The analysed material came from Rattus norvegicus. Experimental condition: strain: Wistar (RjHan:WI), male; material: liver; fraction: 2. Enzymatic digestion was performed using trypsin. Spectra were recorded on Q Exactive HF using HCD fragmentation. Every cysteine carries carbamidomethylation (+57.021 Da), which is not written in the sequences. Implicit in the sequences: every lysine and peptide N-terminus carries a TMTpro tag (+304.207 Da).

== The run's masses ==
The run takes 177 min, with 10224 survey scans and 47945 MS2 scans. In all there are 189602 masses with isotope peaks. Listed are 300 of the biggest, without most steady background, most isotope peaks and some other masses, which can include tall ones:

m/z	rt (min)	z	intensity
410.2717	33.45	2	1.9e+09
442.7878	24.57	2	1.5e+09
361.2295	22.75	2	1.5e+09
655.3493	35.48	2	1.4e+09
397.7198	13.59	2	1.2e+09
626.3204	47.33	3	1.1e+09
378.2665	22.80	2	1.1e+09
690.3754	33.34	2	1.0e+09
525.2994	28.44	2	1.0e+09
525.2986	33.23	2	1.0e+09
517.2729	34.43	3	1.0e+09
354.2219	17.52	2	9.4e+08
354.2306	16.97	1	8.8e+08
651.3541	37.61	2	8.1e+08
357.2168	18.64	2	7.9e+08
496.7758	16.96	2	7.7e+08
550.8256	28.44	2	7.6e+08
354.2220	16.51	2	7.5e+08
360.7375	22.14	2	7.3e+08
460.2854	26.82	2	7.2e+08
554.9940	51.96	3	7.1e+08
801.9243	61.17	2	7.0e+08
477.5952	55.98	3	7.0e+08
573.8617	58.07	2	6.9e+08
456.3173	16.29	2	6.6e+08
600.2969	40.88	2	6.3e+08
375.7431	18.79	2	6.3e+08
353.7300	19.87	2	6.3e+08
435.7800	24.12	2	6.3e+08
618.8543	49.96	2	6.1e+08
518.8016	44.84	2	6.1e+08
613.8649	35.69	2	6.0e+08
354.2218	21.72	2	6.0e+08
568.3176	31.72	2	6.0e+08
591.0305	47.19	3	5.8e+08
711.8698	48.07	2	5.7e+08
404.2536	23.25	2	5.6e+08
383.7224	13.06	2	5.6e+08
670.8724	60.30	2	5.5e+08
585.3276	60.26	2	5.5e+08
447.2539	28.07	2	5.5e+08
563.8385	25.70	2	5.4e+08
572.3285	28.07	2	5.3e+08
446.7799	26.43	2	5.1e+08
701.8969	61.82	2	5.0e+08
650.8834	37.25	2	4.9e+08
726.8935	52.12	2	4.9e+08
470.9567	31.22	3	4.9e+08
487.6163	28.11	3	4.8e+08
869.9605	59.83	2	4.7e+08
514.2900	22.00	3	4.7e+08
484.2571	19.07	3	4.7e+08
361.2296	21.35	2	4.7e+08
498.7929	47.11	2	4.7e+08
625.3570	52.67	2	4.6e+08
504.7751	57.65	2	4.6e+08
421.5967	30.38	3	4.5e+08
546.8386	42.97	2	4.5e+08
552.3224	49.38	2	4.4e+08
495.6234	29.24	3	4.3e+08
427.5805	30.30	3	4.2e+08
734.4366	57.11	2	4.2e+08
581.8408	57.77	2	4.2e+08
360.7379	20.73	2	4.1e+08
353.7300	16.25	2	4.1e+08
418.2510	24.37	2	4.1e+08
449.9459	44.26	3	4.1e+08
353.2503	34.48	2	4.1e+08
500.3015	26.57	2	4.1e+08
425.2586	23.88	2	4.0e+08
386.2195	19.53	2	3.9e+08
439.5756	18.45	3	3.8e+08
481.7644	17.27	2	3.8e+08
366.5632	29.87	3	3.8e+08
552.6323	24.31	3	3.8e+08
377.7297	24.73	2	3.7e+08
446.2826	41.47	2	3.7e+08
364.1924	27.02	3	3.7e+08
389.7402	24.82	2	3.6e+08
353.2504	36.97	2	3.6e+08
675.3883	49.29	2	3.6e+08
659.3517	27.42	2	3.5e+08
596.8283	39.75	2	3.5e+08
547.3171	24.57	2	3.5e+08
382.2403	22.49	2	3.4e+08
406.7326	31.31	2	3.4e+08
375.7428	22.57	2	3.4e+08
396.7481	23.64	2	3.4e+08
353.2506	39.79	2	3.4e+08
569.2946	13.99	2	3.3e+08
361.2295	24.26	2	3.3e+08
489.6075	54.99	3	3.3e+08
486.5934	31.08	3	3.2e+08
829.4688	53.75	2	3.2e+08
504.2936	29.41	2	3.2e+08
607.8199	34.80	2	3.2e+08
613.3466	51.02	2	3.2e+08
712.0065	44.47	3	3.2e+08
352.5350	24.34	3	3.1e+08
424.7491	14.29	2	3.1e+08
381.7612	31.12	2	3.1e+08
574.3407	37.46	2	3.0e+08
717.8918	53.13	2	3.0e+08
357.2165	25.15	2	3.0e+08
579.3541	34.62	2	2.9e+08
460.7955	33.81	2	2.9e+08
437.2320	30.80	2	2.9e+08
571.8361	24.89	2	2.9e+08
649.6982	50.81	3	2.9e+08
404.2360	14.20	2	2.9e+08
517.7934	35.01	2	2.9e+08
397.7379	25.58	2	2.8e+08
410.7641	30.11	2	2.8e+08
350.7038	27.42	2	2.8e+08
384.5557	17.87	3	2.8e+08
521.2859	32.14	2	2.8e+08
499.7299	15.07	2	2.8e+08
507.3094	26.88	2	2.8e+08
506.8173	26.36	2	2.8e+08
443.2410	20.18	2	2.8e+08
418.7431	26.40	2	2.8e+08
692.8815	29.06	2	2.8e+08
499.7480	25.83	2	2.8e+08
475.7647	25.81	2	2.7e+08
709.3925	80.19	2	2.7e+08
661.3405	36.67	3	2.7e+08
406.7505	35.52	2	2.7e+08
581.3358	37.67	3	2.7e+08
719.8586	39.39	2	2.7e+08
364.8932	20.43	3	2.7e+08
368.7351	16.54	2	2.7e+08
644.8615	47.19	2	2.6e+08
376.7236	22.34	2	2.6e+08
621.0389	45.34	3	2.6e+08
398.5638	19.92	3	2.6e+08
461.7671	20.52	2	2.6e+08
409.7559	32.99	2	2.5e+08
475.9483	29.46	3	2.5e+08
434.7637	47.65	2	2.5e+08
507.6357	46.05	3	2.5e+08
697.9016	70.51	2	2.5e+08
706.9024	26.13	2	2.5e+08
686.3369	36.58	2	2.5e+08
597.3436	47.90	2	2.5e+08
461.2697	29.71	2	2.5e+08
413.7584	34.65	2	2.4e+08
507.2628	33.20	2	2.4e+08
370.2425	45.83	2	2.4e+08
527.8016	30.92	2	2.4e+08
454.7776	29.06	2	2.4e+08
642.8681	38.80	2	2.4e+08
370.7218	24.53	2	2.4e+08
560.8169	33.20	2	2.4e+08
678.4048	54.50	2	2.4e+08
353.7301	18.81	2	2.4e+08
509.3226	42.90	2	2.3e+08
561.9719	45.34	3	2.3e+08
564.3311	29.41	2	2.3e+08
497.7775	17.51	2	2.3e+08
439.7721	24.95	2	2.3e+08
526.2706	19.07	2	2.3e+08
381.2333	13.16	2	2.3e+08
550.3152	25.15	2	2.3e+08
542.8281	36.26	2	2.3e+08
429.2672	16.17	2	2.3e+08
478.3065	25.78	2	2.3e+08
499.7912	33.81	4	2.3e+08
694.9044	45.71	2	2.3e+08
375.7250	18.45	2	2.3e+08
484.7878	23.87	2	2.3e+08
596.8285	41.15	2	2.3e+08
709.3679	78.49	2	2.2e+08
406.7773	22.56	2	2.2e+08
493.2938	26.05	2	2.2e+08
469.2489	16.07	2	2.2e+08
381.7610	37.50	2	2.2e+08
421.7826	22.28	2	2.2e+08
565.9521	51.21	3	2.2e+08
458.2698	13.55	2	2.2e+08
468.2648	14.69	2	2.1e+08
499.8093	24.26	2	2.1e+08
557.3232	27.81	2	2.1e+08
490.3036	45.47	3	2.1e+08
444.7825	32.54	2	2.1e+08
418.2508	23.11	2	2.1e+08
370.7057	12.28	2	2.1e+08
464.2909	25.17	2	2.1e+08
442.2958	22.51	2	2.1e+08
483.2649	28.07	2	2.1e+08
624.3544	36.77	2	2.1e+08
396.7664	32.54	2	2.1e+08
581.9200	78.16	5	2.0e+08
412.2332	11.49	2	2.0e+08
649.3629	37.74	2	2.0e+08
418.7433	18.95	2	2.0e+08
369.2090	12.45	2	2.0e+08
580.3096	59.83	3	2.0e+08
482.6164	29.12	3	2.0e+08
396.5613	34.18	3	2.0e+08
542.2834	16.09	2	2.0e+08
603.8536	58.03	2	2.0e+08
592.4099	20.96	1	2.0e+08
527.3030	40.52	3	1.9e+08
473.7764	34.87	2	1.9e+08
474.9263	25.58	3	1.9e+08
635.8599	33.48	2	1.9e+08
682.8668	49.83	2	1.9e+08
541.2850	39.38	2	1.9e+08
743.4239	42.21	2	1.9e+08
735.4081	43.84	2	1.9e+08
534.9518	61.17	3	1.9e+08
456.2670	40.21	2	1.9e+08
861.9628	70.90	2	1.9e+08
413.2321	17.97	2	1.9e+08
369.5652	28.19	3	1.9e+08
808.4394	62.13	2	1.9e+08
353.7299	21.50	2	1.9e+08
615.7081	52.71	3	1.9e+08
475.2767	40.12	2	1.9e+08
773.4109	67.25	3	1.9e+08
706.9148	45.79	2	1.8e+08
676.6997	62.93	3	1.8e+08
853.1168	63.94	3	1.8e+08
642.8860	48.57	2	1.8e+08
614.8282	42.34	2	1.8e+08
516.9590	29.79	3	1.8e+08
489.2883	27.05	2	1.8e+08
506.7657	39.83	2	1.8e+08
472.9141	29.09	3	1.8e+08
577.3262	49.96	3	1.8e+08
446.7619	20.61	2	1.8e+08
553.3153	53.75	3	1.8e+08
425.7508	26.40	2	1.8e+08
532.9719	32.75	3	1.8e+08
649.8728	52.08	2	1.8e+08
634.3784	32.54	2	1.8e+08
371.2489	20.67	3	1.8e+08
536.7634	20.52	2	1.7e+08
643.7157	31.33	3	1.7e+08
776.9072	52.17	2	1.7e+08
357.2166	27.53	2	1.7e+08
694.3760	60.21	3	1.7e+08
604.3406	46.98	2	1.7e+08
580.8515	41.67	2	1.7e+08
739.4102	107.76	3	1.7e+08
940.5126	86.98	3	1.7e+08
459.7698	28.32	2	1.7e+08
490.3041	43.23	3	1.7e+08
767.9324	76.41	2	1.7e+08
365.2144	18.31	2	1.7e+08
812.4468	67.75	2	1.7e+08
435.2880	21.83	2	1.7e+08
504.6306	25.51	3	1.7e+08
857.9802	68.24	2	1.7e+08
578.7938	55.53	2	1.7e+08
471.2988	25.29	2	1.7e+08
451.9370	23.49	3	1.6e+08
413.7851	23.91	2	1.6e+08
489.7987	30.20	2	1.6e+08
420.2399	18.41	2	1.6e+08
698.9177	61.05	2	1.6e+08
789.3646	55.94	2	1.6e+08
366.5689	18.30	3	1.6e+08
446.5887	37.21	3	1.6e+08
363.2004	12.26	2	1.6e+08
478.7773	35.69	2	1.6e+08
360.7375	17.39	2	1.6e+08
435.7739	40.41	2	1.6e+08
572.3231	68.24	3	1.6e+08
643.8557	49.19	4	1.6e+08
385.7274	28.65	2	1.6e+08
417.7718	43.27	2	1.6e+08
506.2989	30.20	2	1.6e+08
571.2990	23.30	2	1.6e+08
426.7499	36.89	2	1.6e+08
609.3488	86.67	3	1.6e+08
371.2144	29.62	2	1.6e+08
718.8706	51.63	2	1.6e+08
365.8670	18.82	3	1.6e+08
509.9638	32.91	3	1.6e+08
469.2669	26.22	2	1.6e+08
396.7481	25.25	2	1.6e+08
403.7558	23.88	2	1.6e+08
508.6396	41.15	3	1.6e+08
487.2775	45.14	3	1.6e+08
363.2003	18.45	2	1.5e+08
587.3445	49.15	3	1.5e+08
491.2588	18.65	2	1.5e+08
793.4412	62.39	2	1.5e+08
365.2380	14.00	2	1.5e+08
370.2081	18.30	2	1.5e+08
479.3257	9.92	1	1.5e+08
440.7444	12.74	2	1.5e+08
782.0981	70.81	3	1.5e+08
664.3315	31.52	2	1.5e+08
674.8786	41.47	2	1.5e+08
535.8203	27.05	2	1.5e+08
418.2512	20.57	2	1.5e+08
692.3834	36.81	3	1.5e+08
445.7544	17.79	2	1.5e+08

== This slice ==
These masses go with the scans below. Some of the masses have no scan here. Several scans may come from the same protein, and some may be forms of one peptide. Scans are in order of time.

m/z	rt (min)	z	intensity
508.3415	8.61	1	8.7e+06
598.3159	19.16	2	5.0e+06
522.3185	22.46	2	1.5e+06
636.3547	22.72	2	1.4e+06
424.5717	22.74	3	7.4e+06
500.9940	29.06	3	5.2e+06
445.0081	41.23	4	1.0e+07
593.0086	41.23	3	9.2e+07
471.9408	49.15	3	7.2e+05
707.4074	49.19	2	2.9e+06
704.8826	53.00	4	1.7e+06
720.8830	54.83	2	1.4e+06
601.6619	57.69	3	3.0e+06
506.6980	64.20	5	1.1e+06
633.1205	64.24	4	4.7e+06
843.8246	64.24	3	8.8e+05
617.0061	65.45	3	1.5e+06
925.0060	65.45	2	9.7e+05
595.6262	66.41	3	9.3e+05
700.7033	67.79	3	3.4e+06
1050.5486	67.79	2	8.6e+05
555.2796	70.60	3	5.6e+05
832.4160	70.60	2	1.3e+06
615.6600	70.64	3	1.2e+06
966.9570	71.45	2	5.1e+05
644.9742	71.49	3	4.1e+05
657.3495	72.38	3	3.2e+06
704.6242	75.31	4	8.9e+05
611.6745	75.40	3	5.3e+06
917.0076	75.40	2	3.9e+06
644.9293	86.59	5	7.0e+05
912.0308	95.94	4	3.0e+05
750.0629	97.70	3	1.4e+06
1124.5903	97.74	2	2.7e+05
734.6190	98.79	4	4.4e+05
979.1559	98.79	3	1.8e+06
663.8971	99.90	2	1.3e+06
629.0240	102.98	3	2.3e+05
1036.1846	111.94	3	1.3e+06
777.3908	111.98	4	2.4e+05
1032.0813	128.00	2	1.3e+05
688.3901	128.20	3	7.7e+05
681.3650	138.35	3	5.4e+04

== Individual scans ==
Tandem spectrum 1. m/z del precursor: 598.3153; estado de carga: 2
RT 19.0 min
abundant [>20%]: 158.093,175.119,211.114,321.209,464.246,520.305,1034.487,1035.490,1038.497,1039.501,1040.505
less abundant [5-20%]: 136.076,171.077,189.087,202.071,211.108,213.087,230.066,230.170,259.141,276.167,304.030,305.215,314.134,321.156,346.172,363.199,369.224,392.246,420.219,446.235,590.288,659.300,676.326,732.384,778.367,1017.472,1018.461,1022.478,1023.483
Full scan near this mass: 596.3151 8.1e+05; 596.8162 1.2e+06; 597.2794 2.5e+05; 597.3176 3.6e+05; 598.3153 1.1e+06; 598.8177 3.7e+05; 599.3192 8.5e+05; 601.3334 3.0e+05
Ions assigned: 158.09 y1-NH3; 171.08 internal TS-H2O; 175.12 y1; 189.09 internal TS; 213.09 internal PD; 259.14 y2-NH3; 276.17 y2; 305.22 intact tag; 314.13 internal PDT; 346.17 y3-NH3; 363.20 y3; 392.25 b1; 446.24 y4-H2O; 464.25 y4; 520.31 b2; 659.30 y6-NH3; 676.33 y6; 732.38 b4
Match: SQPDTSTR - 99%
Protein: FAD-linked sulfhydryl oxidase ALR (Gfer, Q63042)

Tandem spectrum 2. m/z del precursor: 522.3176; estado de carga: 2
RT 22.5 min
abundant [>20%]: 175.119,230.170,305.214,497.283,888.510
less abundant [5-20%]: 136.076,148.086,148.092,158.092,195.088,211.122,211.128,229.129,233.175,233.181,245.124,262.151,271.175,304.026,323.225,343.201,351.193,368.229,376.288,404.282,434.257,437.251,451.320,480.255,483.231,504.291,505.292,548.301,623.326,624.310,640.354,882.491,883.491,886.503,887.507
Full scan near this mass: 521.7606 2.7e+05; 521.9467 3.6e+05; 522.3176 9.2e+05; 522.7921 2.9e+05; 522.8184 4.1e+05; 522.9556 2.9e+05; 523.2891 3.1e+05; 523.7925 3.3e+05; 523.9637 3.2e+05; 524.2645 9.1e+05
Ions assigned: 158.09 y1-NH3; 175.12 y1; 229.13 y2-NH3; 305.21 intact tag; 343.20 b4^2+; 376.29 a1; 404.28 b1; 623.33 y6-NH3; 640.35 y6
Match: VHGSLAR - 90%
Protein: Small ribosomal subunit protein eS30 (Fau, P62864)

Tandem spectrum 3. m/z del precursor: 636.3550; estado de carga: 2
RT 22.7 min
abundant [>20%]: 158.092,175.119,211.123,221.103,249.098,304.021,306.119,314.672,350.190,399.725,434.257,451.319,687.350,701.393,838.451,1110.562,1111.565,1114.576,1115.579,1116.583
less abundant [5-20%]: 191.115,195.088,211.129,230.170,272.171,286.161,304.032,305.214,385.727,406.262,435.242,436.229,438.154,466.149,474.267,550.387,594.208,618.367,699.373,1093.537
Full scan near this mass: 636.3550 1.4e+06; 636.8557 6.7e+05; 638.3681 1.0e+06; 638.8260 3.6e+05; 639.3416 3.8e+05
Ions assigned: 158.09 y1-NH3; 175.12 y1; 305.21 intact tag; 350.19 b4^2+; 399.73 b5^2+; 406.26 a1; 434.26 b1; 435.24 b6^2+; 474.27 y4; 699.37 b4; 701.39 y7; 838.45 y8
Match: EHGAVAVER - 99%
Protein: NSFL1 cofactor p47 (Nsfl1c, O35987)

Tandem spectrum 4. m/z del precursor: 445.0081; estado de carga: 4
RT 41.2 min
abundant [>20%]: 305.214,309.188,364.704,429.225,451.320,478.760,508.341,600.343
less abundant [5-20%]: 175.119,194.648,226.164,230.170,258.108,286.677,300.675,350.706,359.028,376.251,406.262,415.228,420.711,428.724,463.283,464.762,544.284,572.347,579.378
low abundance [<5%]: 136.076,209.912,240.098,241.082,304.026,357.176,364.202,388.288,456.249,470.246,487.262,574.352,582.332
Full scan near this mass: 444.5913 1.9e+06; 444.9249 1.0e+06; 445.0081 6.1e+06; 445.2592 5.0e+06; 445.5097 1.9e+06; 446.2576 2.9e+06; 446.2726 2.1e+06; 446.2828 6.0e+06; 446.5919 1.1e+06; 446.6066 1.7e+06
Ions assigned: 226.16 y1^2+; 240.10 internal QE-H2O; 258.11 internal QE; 300.68 b3^2+; 305.21 intact tag; 357.18 internal QEV; 364.70 b4^2+; 376.25 b1; 420.71 b5-NH3^2+; 429.23 b5^2+; 451.32 y1; 463.28 b2; 470.25 b6-NH3^2+; 478.76 b6^2+; 508.34 y2; 572.35 a3; 579.38 y3; 582.33 b3-H2O; 600.34 b3
Match: ASHQEVLEAGK - 99%
Protein: Purine nucleoside phosphorylase (Pnp, P85973)

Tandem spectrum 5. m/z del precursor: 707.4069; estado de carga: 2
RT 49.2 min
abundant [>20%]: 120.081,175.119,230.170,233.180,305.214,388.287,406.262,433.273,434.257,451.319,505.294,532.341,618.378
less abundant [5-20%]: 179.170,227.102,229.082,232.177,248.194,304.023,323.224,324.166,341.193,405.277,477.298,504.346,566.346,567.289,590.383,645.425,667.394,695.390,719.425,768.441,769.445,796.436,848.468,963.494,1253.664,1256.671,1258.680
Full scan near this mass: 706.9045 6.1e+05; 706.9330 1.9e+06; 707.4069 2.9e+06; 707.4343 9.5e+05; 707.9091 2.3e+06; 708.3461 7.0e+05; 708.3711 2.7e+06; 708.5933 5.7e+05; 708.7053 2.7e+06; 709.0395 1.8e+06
Ions assigned: 305.21 intact tag; 406.26 a1; 434.26 b1; 451.32 y1; 477.30 a2; 505.29 b2; 566.35 y2; 590.38 a3; 618.38 b3; 695.39 y3; 719.43 b4; 796.44 y4; 848.47 b5; 963.49 b6
Match: EALTEDK - 99%
Protein: Ubiquitin-like modifier-activating enzyme 1 (Uba1, Q5U300)

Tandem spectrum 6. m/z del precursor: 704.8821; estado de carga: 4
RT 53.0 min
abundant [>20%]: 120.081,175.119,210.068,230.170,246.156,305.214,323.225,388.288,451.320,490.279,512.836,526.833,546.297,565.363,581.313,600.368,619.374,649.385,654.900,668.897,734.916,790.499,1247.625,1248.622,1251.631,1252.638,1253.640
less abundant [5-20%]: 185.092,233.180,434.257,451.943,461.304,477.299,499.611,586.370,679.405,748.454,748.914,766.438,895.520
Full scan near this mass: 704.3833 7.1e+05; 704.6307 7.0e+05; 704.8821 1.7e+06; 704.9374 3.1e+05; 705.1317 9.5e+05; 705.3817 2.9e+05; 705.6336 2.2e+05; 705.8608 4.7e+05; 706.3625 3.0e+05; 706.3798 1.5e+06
Ions assigned: nothing assigned
Match: unassigned

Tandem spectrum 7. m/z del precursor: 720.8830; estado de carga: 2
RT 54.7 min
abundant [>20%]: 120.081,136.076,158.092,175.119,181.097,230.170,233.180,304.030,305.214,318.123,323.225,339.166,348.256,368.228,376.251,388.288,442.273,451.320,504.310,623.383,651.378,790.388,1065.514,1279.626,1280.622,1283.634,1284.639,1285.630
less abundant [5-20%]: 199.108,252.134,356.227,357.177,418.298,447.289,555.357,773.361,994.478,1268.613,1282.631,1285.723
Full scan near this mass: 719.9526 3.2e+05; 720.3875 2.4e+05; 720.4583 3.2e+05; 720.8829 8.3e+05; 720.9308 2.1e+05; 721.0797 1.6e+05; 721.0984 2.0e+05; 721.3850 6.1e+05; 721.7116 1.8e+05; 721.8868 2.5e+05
Ions assigned: 120.08 F immonium; 158.09 y1-NH3; 175.12 y1; 305.21 intact tag; 318.12 y2-NH3; 348.26 a1; 357.18 internal PTAS; 376.25 b1; 447.29 b2; 504.31 b3; 623.38 a4; 651.38 b4; 773.36 y7-NH3; 790.39 y7; 994.48 y9; 1065.51 y10
Match: AAGFPTASVCR - 99%
Protein: Hydroxylysine kinase (Hykk, A6J4N2)

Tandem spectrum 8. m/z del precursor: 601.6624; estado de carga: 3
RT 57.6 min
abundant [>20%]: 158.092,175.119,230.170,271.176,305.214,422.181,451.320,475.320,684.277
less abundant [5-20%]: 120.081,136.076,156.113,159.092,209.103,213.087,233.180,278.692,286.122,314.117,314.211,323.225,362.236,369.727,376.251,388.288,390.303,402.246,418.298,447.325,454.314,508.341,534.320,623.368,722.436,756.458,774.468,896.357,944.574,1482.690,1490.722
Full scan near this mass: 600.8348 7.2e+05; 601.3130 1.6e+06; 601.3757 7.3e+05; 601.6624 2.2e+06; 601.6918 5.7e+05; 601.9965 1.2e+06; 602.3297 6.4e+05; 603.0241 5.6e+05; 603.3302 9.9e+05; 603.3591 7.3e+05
Ions assigned: 120.08 F immonium; 158.09 y1-NH3; 175.12 y1; 213.09 internal PD; 305.21 intact tag; 390.30 a1; 418.30 b1; 422.18 y3; 447.33 a2; 454.31 b3^2+; 475.32 b2; 684.28 y5; 896.36 y7
Match: LGKPDFDCSR - 99%
Protein: FAD-linked sulfhydryl oxidase ALR (Gfer, Q63042)

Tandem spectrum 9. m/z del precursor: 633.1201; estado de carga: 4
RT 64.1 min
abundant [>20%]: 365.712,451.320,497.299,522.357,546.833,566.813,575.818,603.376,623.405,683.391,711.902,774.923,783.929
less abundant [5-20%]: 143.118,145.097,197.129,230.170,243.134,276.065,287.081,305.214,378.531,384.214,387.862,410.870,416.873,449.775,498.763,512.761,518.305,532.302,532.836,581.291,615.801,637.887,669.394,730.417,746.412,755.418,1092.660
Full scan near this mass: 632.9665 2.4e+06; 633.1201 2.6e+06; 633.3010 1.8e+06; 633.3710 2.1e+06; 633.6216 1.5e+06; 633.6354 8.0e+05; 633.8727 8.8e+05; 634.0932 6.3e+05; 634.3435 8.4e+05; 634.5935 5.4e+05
Ions assigned: 305.21 intact tag; 451.32 y1; 497.30 b6^2+; 522.36 y2; 546.83 b7^2+; 603.38 b8^2+; 623.41 y3; 683.39 b9^2+; 711.90 b10^2+; 746.41 b11-H2O^2+; 755.42 b11^2+; 774.92 b12-H2O^2+; 783.93 b12^2+; 1092.66 b7
Match: HRPQVAVICGSGLGGLTAK - 99%
Protein: Purine nucleoside phosphorylase (Pnp, P85973)

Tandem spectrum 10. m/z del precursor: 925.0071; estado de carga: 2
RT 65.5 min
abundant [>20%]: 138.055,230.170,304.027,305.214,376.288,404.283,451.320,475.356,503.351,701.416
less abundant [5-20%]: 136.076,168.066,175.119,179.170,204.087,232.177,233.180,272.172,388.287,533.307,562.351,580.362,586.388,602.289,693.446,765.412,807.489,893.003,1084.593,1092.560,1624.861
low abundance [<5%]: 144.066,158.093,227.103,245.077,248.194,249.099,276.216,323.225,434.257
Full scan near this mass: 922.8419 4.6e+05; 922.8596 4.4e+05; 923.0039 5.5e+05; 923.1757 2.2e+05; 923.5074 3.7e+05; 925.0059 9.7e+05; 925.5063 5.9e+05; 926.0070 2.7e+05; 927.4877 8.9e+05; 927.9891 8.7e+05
Ions assigned: 136.08 Y immonium; 305.21 intact tag; 376.29 a1; 404.28 b1; 451.32 y1; 475.36 a2; 503.35 b2; 562.35 y2-H2O; 580.36 y2; 586.39 b3-CH4SO; 693.45 y3; 701.42 b4-CH4SO; 765.41 b4; 807.49 y4; 893.00 precursor-CH4SO^2+; 1084.59 y6; 1092.56 b7-CH4SO
Match: VVM(ox)DYNNLEK - 99%
Protein: Purine nucleoside phosphorylase (Pnp, P85973)

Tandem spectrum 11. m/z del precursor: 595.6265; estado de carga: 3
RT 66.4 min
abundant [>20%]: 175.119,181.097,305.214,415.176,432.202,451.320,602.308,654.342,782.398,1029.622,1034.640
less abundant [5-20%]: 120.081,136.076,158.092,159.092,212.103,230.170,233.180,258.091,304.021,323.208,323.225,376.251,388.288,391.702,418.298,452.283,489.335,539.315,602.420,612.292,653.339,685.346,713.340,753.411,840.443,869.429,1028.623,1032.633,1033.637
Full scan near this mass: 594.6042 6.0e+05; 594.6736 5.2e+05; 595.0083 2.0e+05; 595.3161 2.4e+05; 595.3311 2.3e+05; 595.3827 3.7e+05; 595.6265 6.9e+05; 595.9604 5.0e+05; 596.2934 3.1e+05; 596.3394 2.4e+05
Ions assigned: nothing assigned
Match: no confident match

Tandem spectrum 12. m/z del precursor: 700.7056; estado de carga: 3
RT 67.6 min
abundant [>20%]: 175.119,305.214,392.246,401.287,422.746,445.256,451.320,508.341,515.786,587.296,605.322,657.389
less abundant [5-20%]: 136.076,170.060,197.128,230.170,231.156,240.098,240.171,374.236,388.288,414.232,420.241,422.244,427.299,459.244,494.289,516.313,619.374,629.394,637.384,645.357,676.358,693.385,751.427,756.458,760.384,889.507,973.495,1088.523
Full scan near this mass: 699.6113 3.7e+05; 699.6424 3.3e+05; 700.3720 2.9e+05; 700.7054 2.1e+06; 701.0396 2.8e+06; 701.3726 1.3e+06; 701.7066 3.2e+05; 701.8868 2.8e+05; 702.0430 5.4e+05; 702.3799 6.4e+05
Ions assigned: 175.12 y1; 305.21 intact tag; 392.25 b1; 401.29 y3; 516.31 y4; 629.39 a4; 645.36 y5; 657.39 b4; 756.46 b5; 760.38 y6; 973.50 y8; 1088.52 y9
Match: SPPAVQQDNVDEDLIR - 90%
Protein: Ubiquitin-like modifier-activating enzyme 1 (Uba1, Q5U300)

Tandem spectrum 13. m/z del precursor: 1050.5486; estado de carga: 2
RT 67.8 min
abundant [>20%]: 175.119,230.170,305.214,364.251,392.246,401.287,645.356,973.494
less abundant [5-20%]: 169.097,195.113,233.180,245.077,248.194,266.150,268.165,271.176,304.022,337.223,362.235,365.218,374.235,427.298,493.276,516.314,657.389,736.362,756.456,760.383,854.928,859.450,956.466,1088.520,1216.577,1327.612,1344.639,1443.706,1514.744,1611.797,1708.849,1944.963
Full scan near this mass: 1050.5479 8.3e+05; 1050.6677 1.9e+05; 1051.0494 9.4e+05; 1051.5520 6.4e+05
Same neutral mass as scan 12, in a different charge state and at about the same time. Shared peaks include that scan's b5, y1, y3, y4, y5, y6, y8 and y9.
Ions assigned: 169.10 internal PA; 175.12 y1; 195.11 internal PP; 245.08 internal DE; 266.15 internal PPA; 268.17 internal PAV; 271.18 y2-NH3; 305.21 intact tag; 364.25 a1; 365.22 internal PPAV; 392.25 b1; 401.29 y3; 493.28 internal PPAVQ; 516.31 y4; 645.36 y5; 657.39 b4; 756.46 b5; 760.38 y6; 854.93 y15^2+; 859.45 y7; 956.47 y8-NH3; 973.49 y8; 1088.52 y9; 1216.58 y10; 1327.61 y11-NH3; 1344.64 y11; 1443.71 y12; 1514.74 y13; 1611.80 y14; 1708.85 y15
Match: SPPAVQQDNVDEDLIR - 99%
Protein: Ubiquitin-like modifier-activating enzyme 1 (Uba1, Q5U300)

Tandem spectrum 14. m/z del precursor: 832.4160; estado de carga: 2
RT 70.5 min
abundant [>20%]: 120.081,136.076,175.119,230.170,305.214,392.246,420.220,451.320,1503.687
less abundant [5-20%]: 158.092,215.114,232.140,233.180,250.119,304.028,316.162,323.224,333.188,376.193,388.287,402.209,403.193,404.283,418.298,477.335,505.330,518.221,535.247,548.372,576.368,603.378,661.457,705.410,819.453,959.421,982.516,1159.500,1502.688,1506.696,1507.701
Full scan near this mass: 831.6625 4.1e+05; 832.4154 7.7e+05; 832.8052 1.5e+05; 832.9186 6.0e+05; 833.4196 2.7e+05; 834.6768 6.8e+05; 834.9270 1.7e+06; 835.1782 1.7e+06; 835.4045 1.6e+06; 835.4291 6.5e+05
Ions assigned: 120.08 F immonium; 136.08 Y immonium; 158.09 y1-NH3; 175.12 y1; 215.11 y2-NH3; 232.14 y2; 305.21 intact tag; 316.16 y3-NH3; 333.19 y3; 392.25 b1; 402.21 y4-H2O; 403.19 y4-NH3; 420.22 y4; 477.34 a2; 505.33 b2; 518.22 y5-NH3; 535.25 y5; 548.37 a3; 576.37 b3; 705.41 b4; 819.45 b5; 959.42 y8; 982.52 b6; 1159.50 y10
Match: SLAENYFDSTGR - 99%
Protein: Glutathione S-transferase LANCL1 (Lancl1, Q9QX69)

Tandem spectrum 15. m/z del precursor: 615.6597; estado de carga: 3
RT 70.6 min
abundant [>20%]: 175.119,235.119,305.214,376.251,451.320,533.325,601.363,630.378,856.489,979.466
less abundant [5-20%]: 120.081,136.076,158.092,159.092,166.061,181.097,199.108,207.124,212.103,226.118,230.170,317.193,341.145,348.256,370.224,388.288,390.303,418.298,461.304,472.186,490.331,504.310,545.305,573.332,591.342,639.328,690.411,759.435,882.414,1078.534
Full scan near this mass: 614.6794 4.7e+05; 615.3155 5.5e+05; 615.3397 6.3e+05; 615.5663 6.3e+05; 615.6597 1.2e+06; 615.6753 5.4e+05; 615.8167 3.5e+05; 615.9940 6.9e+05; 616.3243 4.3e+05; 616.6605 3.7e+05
Ions assigned: 136.08 Y immonium; 158.09 y1-NH3; 175.12 y1; 305.21 intact tag; 341.15 internal PNE; 390.30 a1; 418.30 b1; 472.19 internal PNEM; 533.33 b2; 630.38 b3; 639.33 y5; 882.41 y7; 979.47 y8; 1078.53 y9
Match: IDPHVPNEMLYGR - 99%
Protein: Glutathione S-transferase LANCL1 (Lancl1, Q9QX69)

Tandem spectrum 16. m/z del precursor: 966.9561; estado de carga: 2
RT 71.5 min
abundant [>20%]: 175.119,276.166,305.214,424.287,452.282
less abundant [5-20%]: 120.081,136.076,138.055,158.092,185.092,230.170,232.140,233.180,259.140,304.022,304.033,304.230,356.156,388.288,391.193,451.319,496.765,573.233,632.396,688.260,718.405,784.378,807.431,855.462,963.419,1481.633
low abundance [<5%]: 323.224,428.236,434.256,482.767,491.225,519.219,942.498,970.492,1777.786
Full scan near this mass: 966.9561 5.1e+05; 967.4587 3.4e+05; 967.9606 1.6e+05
Ions assigned: 120.08 F immonium; 136.08 Y immonium; 158.09 y1-NH3; 175.12 y1; 185.09 internal PS; 259.14 y2-NH3; 276.17 y2; 305.21 intact tag; 356.16 internal PSGN; 391.19 y3; 424.29 a1; 452.28 b1; 519.22 internal PSGNY; 573.23 internal PSCLD; 688.26 internal PSCLDD; 807.43 b5; 942.50 a6; 963.42 y8; 970.49 b6; 1481.63 y13
Match: FPSGNYPSCLDDTR - 90%
Protein: Glutathione S-transferase LANCL1 (Lancl1, Q9QX69)

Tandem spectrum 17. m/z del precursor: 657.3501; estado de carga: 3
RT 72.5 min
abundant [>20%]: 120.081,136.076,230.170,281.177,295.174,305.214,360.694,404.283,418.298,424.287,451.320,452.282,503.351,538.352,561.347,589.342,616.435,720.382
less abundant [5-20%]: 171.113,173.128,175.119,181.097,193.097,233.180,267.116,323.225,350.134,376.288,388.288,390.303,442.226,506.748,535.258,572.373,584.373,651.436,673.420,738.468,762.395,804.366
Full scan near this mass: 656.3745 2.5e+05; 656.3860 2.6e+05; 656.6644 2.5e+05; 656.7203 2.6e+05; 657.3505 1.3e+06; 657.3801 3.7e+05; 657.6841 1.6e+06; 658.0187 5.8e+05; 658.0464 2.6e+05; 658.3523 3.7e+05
Ions assigned: 120.08 F immonium; 136.08 Y immonium; 295.17 b2^2+; 305.21 intact tag; 350.13 internal YEG; 360.69 b3^2+; 424.29 a1; 442.23 b4^2+; 451.32 y1; 452.28 b1; 506.75 b5^2+; 535.26 b6^2+; 538.35 y2; 561.35 a2; 589.34 b2; 651.44 y3; 720.38 b3; 738.47 y4
Match: FHMYEGYSLSK - 99%
Protein: Purine nucleoside phosphorylase (Pnp, P85973)

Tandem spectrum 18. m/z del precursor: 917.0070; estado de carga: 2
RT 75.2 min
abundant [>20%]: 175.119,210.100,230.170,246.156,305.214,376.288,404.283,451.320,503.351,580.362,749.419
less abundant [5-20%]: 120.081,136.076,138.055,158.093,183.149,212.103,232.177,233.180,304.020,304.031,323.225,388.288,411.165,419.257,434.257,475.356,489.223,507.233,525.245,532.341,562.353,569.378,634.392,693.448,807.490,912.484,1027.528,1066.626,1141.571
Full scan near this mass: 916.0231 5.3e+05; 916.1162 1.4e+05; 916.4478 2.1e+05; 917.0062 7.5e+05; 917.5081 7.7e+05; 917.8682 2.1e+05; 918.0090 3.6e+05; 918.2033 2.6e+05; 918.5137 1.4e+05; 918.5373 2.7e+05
Compared with scan 10, the neutral mass is about 16.00 Da lighter. The peaks in common include scan 10's b1, b2, y1, y2, y3 and y4. Moved by the same mass: scan 10's b4 to 749.42.
Ions assigned: 136.08 Y immonium; 305.21 intact tag; 376.29 a1; 404.28 b1; 451.32 y1; 475.36 a2; 503.35 b2; 562.35 y2-H2O; 580.36 y2; 634.39 b3; 693.45 y3; 749.42 b4; 807.49 y4; 912.48 b5
Match: VVMDYNNLEK - 99%
Protein: Purine nucleoside phosphorylase (Pnp, P85973)

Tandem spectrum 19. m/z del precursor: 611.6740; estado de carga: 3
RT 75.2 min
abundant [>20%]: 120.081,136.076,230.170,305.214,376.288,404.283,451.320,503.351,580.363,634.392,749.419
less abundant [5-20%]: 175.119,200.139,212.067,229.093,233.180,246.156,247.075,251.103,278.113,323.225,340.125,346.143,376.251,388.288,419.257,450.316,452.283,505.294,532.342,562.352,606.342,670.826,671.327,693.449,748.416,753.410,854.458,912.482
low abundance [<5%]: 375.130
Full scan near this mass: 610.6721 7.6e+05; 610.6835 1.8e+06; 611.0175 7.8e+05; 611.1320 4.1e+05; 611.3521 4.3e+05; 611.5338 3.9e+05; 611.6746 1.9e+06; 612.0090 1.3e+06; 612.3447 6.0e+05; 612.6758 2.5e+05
The same neutral mass as scan 18, at another charge and at about the same time. The peaks in common include that scan's b1, b2, b3, b4, b5, y1, y2 and y3.
Ions assigned: 136.08 Y immonium; 229.09 internal NN; 247.08 internal MD; 278.11 internal YN; 305.21 intact tag; 346.14 internal VMD; 376.29 a1; 404.28 b1; 451.32 y1; 503.35 b2; 562.35 y2-H2O; 580.36 y2; 634.39 b3; 693.45 y3; 749.42 b4; 912.48 b5
Match: VVMDYNNLEK - 99%
Protein: Purine nucleoside phosphorylase (Pnp, P85973)

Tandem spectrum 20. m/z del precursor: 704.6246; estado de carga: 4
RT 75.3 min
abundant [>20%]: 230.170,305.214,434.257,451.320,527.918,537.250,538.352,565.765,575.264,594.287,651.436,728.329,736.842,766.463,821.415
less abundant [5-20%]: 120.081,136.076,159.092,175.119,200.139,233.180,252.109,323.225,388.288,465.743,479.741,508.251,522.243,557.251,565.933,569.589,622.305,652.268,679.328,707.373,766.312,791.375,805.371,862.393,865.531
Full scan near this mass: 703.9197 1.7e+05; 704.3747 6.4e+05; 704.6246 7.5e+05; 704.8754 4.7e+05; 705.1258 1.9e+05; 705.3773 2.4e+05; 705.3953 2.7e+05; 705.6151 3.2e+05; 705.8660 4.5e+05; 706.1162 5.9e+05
Ions assigned: 252.11 internal NH; 305.21 intact tag; 434.26 b1; 451.32 y1; 479.74 b5^2+; 508.25 b6^2+; 537.25 b11^3+; 538.35 y2; 557.25 b7-NH3^2+; 565.77 b7^2+; 575.26 b12^3+; 594.29 b2; 622.31 b8^2+; 651.44 y3; 679.33 b9^2+; 707.37 b3; 728.33 b10-NH3^2+; 736.84 b10^2+; 766.46 y4; 805.37 b11^2+; 821.42 b4; 862.39 b12^2+; 865.53 y5
Match: ECINHGDLNDHNILVDLSK at M+1 - 99%
Protein: Hydroxylysine kinase (Hykk, A6J4N2)

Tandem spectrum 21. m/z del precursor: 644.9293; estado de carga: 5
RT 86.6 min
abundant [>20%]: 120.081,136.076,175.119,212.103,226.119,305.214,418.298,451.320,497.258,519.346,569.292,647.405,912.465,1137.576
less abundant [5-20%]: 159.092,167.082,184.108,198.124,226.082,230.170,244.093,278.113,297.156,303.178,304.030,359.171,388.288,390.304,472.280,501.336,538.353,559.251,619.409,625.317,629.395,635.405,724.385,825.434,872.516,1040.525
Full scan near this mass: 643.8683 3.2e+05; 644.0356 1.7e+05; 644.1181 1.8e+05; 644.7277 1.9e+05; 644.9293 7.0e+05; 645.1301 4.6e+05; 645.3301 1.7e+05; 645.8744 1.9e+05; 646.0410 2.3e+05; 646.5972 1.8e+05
Ions assigned: 120.08 F immonium; 136.08 Y immonium; 175.12 y1; 184.11 internal PN-CO; 198.12 internal QP-CO; 212.10 internal PN; 226.08 internal NE-H2O; 226.12 internal QP; 244.09 internal NE; 278.11 internal YN; 297.16 internal PQA; 303.18 y3; 305.21 intact tag; 359.17 internal PNF; 390.30 a1; 418.30 b1; 497.26 y5; 501.34 b2-H2O; 519.35 b2; 559.25 internal PQAFD; 569.29 y11^2+; 619.41 a3; 625.32 y6; 629.40 b3-H2O; 647.41 b3; 724.39 y7; 825.43 y8; 872.52 b5; 912.47 y9; 1040.53 y10; 1137.58 y11
Match: LTQPQAFDYNEIPNFPQSTVQGHAGR at M+1 - 98%
Protein: Purine nucleoside phosphorylase (Pnp, P85973)

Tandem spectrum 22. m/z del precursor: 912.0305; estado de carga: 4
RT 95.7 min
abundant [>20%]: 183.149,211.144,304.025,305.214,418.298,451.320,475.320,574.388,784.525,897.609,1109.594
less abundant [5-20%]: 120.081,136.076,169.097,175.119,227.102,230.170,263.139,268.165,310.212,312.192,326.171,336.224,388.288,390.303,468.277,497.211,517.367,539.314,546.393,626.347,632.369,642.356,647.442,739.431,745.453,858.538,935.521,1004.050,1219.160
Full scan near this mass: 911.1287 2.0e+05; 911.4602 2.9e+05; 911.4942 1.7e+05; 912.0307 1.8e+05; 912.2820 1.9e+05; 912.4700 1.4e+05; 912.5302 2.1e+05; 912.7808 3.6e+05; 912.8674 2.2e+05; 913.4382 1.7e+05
Ions assigned: 136.08 Y immonium; 169.10 internal PA; 175.12 y1; 183.15 internal PL-CO; 211.14 internal PL; 263.14 internal VY; 268.17 internal PAV; 305.21 intact tag; 310.21 internal VPL; 312.19 internal PLT; 390.30 a1; 418.30 b1; 475.32 b2; 546.39 a3; 574.39 b3; 642.36 y5; 784.53 b5; 897.61 b6; 935.52 y14^2+; 1004.05 y15^2+; 1109.59 y9; 1219.16 y19^2+
Match: LGVPLLPLTPAVYHGAAEKPIEQPIQER - 90%
Protein: Acyl-CoA synthetase family member 3 (Acsf3, D3ZUX7)

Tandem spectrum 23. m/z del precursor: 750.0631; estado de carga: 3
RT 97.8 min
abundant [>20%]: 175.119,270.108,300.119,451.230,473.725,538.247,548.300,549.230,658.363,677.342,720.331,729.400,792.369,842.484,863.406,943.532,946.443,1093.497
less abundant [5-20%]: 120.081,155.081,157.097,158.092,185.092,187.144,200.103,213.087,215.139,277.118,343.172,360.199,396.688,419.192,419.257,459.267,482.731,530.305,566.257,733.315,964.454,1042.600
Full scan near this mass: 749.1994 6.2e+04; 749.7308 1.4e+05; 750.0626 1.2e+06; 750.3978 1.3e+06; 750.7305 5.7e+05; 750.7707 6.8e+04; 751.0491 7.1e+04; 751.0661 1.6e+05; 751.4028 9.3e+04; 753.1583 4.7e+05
Ions assigned: 158.09 y1-NH3; 175.12 y1; 187.14 internal TL-CO; 200.10 internal AQ; 215.14 internal TL; 343.17 y3-NH3; 360.20 y3; 419.26 b1; 459.27 y4; 530.31 y5; 548.30 b2; 658.36 y6; 677.34 b3; 729.40 y7; 792.37 b4; 842.48 y8; 863.41 b5; 943.53 y9; 946.44 b6-H2O; 964.45 b6; 1042.60 y10; 1093.50 b7
Match: NEEDATELVTLAQAVNAR - 99%
Protein: Ubiquitin-like modifier-activating enzyme 1 (Uba1, Q5U300)

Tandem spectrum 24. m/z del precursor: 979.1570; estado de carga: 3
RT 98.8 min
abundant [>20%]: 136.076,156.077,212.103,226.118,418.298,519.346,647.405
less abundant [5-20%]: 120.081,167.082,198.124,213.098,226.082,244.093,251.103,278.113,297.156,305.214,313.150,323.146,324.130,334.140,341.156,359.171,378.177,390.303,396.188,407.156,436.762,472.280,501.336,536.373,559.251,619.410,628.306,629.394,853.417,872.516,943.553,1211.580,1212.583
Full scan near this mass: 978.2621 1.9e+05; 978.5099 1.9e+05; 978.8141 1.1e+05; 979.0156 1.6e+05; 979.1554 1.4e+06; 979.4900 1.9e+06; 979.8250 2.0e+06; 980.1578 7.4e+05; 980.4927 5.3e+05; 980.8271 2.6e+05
Ions assigned: 120.08 F immonium; 136.08 Y immonium; 156.08 y1; 198.12 internal QP-CO; 212.10 y4-NH3^2+; 213.10 y2; 226.08 internal NE-H2O; 226.12 internal QP; 244.09 internal NE; 278.11 internal YN; 297.16 internal PQA; 305.21 intact tag; 313.15 internal PQS; 323.15 y3-H2O; 324.13 y3-NH3; 334.14 internal AFD; 341.16 y3; 359.17 internal PNF; 390.30 a1; 407.16 internal YNE; 418.30 b1; 501.34 b2-H2O; 519.35 b2; 559.25 internal PQAFD; 619.41 a3; 628.31 y6; 629.39 b3-H2O; 647.41 b3; 853.42 y8; 872.52 b5; 943.55 b6; 1211.58 y11; 1212.58 y11 isotope
Match: LTQPQAFDYNEIPNFPQSTVQGH - 99%
Protein: Purine nucleoside phosphorylase (Pnp, P85973)

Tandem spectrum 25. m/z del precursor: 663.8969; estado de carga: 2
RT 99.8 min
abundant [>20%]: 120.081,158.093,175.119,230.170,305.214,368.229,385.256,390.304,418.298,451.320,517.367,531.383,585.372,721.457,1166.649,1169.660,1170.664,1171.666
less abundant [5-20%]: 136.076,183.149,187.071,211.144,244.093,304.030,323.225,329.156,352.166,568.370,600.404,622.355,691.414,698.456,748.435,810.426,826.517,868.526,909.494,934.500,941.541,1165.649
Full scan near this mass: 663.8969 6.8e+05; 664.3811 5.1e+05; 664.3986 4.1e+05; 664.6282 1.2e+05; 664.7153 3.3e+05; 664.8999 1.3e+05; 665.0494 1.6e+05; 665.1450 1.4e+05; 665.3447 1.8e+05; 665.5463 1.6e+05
Ions assigned: 120.08 F immonium; 158.09 y1-NH3; 175.12 y1; 305.21 intact tag; 329.16 y3-NH3; 352.17 internal FGF; 390.30 a1; 418.30 b1; 517.37 b2; 721.46 b4; 810.43 y7; 868.53 b5; 909.49 y8
Match: LVFGFLNGR - 99%
Protein: Purine nucleoside phosphorylase (Pnp, P85973)

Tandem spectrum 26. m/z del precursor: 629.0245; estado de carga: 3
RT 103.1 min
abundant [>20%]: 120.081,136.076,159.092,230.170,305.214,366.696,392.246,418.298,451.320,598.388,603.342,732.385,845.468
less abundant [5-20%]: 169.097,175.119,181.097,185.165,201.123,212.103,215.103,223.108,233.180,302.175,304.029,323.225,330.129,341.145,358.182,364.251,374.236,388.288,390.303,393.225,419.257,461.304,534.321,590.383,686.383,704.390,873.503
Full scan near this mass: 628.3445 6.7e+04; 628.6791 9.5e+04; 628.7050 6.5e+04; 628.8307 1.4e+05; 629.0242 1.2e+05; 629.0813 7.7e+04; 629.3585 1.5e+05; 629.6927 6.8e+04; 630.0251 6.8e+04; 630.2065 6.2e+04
Ions assigned: 120.08 F immonium; 212.10 internal PN; 215.10 internal VD; 305.21 intact tag; 330.13 internal VDD; 341.15 internal PNE; 364.25 a1; 392.25 b1; 451.32 y1; 461.30 a2; 598.39 y2; 603.34 b3; 704.39 a4; 732.39 b4; 845.47 b5
Match: SPNELVDDLFK - 99%
Protein: NSFL1 cofactor p47 (Nsfl1c, O35987)

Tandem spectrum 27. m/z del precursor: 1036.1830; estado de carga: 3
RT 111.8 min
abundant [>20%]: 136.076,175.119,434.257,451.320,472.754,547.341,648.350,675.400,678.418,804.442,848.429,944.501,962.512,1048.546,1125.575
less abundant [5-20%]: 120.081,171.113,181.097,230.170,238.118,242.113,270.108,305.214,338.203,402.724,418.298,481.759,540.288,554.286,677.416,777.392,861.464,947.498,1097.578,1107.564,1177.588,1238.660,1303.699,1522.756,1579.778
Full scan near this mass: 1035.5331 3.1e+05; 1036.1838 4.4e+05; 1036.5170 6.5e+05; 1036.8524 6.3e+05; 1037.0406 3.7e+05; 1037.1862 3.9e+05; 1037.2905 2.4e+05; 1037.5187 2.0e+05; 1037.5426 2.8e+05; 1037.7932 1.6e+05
Ions assigned: 120.08 F immonium; 136.08 Y immonium; 171.11 internal VA; 175.12 y1; 305.21 intact tag; 434.26 b1; 547.34 b2; 648.35 y5; 675.40 b3; 777.39 y6; 804.44 b4; 848.43 y7; 861.46 b5; 944.50 b6-H2O; 947.50 y8; 962.51 b6; 1048.55 y9; 1097.58 a7; 1107.56 b7-H2O; 1125.58 b7; 1177.59 y10; 1238.66 b8; 1522.76 y13; 1579.78 y14
Match: ELQEGTYIMSAGPTFETVAESCLLR - 99%
Protein: Purine nucleoside phosphorylase (Pnp, P85973)

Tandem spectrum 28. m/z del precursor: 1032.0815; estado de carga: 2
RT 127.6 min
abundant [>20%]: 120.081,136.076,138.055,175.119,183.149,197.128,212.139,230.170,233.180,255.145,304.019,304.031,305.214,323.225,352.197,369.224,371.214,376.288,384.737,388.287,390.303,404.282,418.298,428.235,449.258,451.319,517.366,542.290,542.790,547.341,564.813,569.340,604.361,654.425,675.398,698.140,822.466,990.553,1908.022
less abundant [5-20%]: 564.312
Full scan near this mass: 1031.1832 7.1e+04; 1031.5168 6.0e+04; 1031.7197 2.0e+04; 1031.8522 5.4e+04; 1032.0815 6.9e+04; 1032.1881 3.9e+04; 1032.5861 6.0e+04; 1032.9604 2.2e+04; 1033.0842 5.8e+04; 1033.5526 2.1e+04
Ions assigned: 120.08 F immonium; 175.12 y1; 255.15 y2-NH3; 305.21 intact tag; 352.20 y3-NH3; 369.22 y3; 390.30 a1; 418.30 b1; 547.34 b2; 569.34 y5; 675.40 b3; 822.47 b4; 990.55 b6-H2O
Match: LEQFVSILMESIPPR - 99%
Protein: Purine nucleoside phosphorylase (Pnp, P85973)

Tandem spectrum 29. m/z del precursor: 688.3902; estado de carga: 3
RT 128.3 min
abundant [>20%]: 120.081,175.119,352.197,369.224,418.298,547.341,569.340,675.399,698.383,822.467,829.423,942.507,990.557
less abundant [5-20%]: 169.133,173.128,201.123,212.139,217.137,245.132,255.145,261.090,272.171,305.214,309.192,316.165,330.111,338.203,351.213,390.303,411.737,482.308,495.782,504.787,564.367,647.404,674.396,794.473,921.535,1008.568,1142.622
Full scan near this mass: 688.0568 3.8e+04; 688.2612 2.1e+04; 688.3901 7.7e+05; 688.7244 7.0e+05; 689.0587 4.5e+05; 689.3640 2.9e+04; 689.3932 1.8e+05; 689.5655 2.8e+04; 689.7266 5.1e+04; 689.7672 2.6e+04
Same neutral mass as scan 28, in a different charge state. Recurring here: that scan's b1, b2, b3, b4, y1, y3 and y5.
Ions assigned: 120.08 F immonium; 173.13 internal SI-CO; 175.12 y1; 201.12 internal SI; 217.14 internal LM-CO; 245.13 internal LM; 255.15 y2-NH3; 261.09 internal ME; 272.17 y2; 305.21 intact tag; 351.21 y3-H2O; 352.20 y3-NH3; 369.22 y3; 390.30 a1; 418.30 b1; 482.31 y4; 547.34 b2; 569.34 y5; 647.40 a3; 675.40 b3; 698.38 y6; 794.47 a4; 822.47 b4; 829.42 y7; 921.54 b5; 942.51 y8; 990.56 b6-H2O; 1008.57 b6; 1142.62 y10
Match: LEQFVSILMESIPPR - 99%
Protein: Purine nucleoside phosphorylase (Pnp, P85973)

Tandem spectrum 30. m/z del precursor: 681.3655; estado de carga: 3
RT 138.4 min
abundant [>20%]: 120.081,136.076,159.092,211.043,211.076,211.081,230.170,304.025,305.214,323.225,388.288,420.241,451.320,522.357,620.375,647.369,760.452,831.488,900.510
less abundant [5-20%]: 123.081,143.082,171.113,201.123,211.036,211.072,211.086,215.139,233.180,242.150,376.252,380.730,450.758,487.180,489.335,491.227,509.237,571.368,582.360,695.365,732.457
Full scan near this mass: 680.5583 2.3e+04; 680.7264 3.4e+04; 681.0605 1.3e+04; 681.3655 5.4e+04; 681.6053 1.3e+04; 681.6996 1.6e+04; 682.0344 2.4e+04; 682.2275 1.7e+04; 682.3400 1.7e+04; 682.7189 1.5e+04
Ions assigned: 120.08 F immonium; 305.21 intact tag; 420.24 b1; 647.37 b3; 732.46 a4; 760.45 b4; 831.49 b5; 900.51 b6-H2O
Match: DINLASFIEQVAVSMT - 65%; else another sequence or form - 35%
Protein: Pterin-4-alpha-carbinolamine dehydratase (Pcbd1, P61459), if the peptide is right

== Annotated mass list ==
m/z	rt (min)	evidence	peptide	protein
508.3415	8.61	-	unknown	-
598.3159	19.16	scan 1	SQPDTSTR	Gfer
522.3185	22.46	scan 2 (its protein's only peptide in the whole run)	VHGSLAR	Fau (rests on one peptide)
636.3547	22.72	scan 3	EHGAVAVER	Nsfl1c
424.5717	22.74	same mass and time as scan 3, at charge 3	EHGAVAVER	Nsfl1c
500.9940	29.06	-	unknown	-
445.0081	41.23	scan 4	ASHQEVLEAGK	Pnp
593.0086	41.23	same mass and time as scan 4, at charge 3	ASHQEVLEAGK	Pnp
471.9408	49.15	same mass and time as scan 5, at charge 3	EALTEDK	Uba1
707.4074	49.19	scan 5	EALTEDK	Uba1
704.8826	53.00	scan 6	unknown	-
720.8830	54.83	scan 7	AAGFPTASVCR	Hykk
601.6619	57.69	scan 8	LGKPDFDCSR	Gfer
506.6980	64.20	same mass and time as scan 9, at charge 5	HRPQVAVICGSGLGGLTAK	Pnp
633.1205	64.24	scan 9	HRPQVAVICGSGLGGLTAK	Pnp
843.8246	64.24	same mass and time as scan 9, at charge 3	HRPQVAVICGSGLGGLTAK	Pnp
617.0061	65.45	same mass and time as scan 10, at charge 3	VVM(ox)DYNNLEK	Pnp
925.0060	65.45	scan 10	VVM(ox)DYNNLEK	Pnp
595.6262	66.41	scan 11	unknown	-
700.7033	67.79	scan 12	SPPAVQQDNVDEDLIR	Uba1
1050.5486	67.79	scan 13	SPPAVQQDNVDEDLIR	Uba1
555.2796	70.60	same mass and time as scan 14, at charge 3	SLAENYFDSTGR	Lancl1
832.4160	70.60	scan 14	SLAENYFDSTGR	Lancl1
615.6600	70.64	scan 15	IDPHVPNEMLYGR	Lancl1
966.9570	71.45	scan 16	FPSGNYPSCLDDTR	Lancl1
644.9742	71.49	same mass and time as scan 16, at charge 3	FPSGNYPSCLDDTR	Lancl1
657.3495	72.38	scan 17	FHMYEGYSLSK	Pnp
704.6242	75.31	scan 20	ECINHGDLNDHNILVDLSK at M+1	Hykk
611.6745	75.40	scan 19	VVMDYNNLEK	Pnp
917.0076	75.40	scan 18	VVMDYNNLEK	Pnp
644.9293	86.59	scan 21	LTQPQAFDYNEIPNFPQSTVQGHAGR at M+1	Pnp
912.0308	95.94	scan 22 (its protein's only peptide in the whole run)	LGVPLLPLTPAVYHGAAEKPIEQPIQER	Acsf3 (rests on one peptide)
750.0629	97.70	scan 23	NEEDATELVTLAQAVNAR	Uba1
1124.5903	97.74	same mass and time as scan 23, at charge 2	NEEDATELVTLAQAVNAR	Uba1
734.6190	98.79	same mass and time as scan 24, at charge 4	LTQPQAFDYNEIPNFPQSTVQGH	Pnp
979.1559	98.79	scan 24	LTQPQAFDYNEIPNFPQSTVQGH	Pnp
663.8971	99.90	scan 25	LVFGFLNGR	Pnp
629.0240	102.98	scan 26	SPNELVDDLFK	Nsfl1c
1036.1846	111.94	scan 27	ELQEGTYIMSAGPTFETVAESCLLR	Pnp
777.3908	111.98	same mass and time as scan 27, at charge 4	ELQEGTYIMSAGPTFETVAESCLLR	Pnp
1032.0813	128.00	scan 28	LEQFVSILMESIPPR	Pnp
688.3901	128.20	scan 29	LEQFVSILMESIPPR	Pnp
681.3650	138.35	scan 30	DINLASFIEQVAVSMT (uncertain)	Pcbd1, if the peptide is right

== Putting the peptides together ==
- Scans 1 and 8: 2 peptides of FAD-linked sulfhydryl oxidase ALR (Gfer, Q63042). These scans cover residues 149-156 and 174-183 of its 198 residues.
- Scans 3 and 26: 2 peptides of NSFL1 cofactor p47 (Nsfl1c, O35987). These scans cover residues 114-124 and 128-136 of its 370 residues.
- Scans 4, 9, 10, 17, 18, 19, 21, 24, 25, 27, 28 and 29: 9 peptides of Purine nucleoside phosphorylase (Pnp, P85973). These scans cover residues 23-76, 85-95, 186-210, 245-265 and 271-285 of its 289 residues.
- Scans 5, 12, 13 and 23: 3 peptides of Ubiquitin-like modifier-activating enzyme 1 (Uba1, Q5U300). These scans cover residues 351-384 and 437-443 of its 1058 residues.
- Scans 7 and 20: 2 peptides of Hydroxylysine kinase (Hykk, A6J4N2). These scans cover residues 93-103 and 223-241 of its 376 residues.
- Scans 14, 15 and 16: 3 peptides of Glutathione S-transferase LANCL1 (Lancl1, Q9QX69). These scans cover residues 16-27, 143-155 and 256-269 of its 399 residues.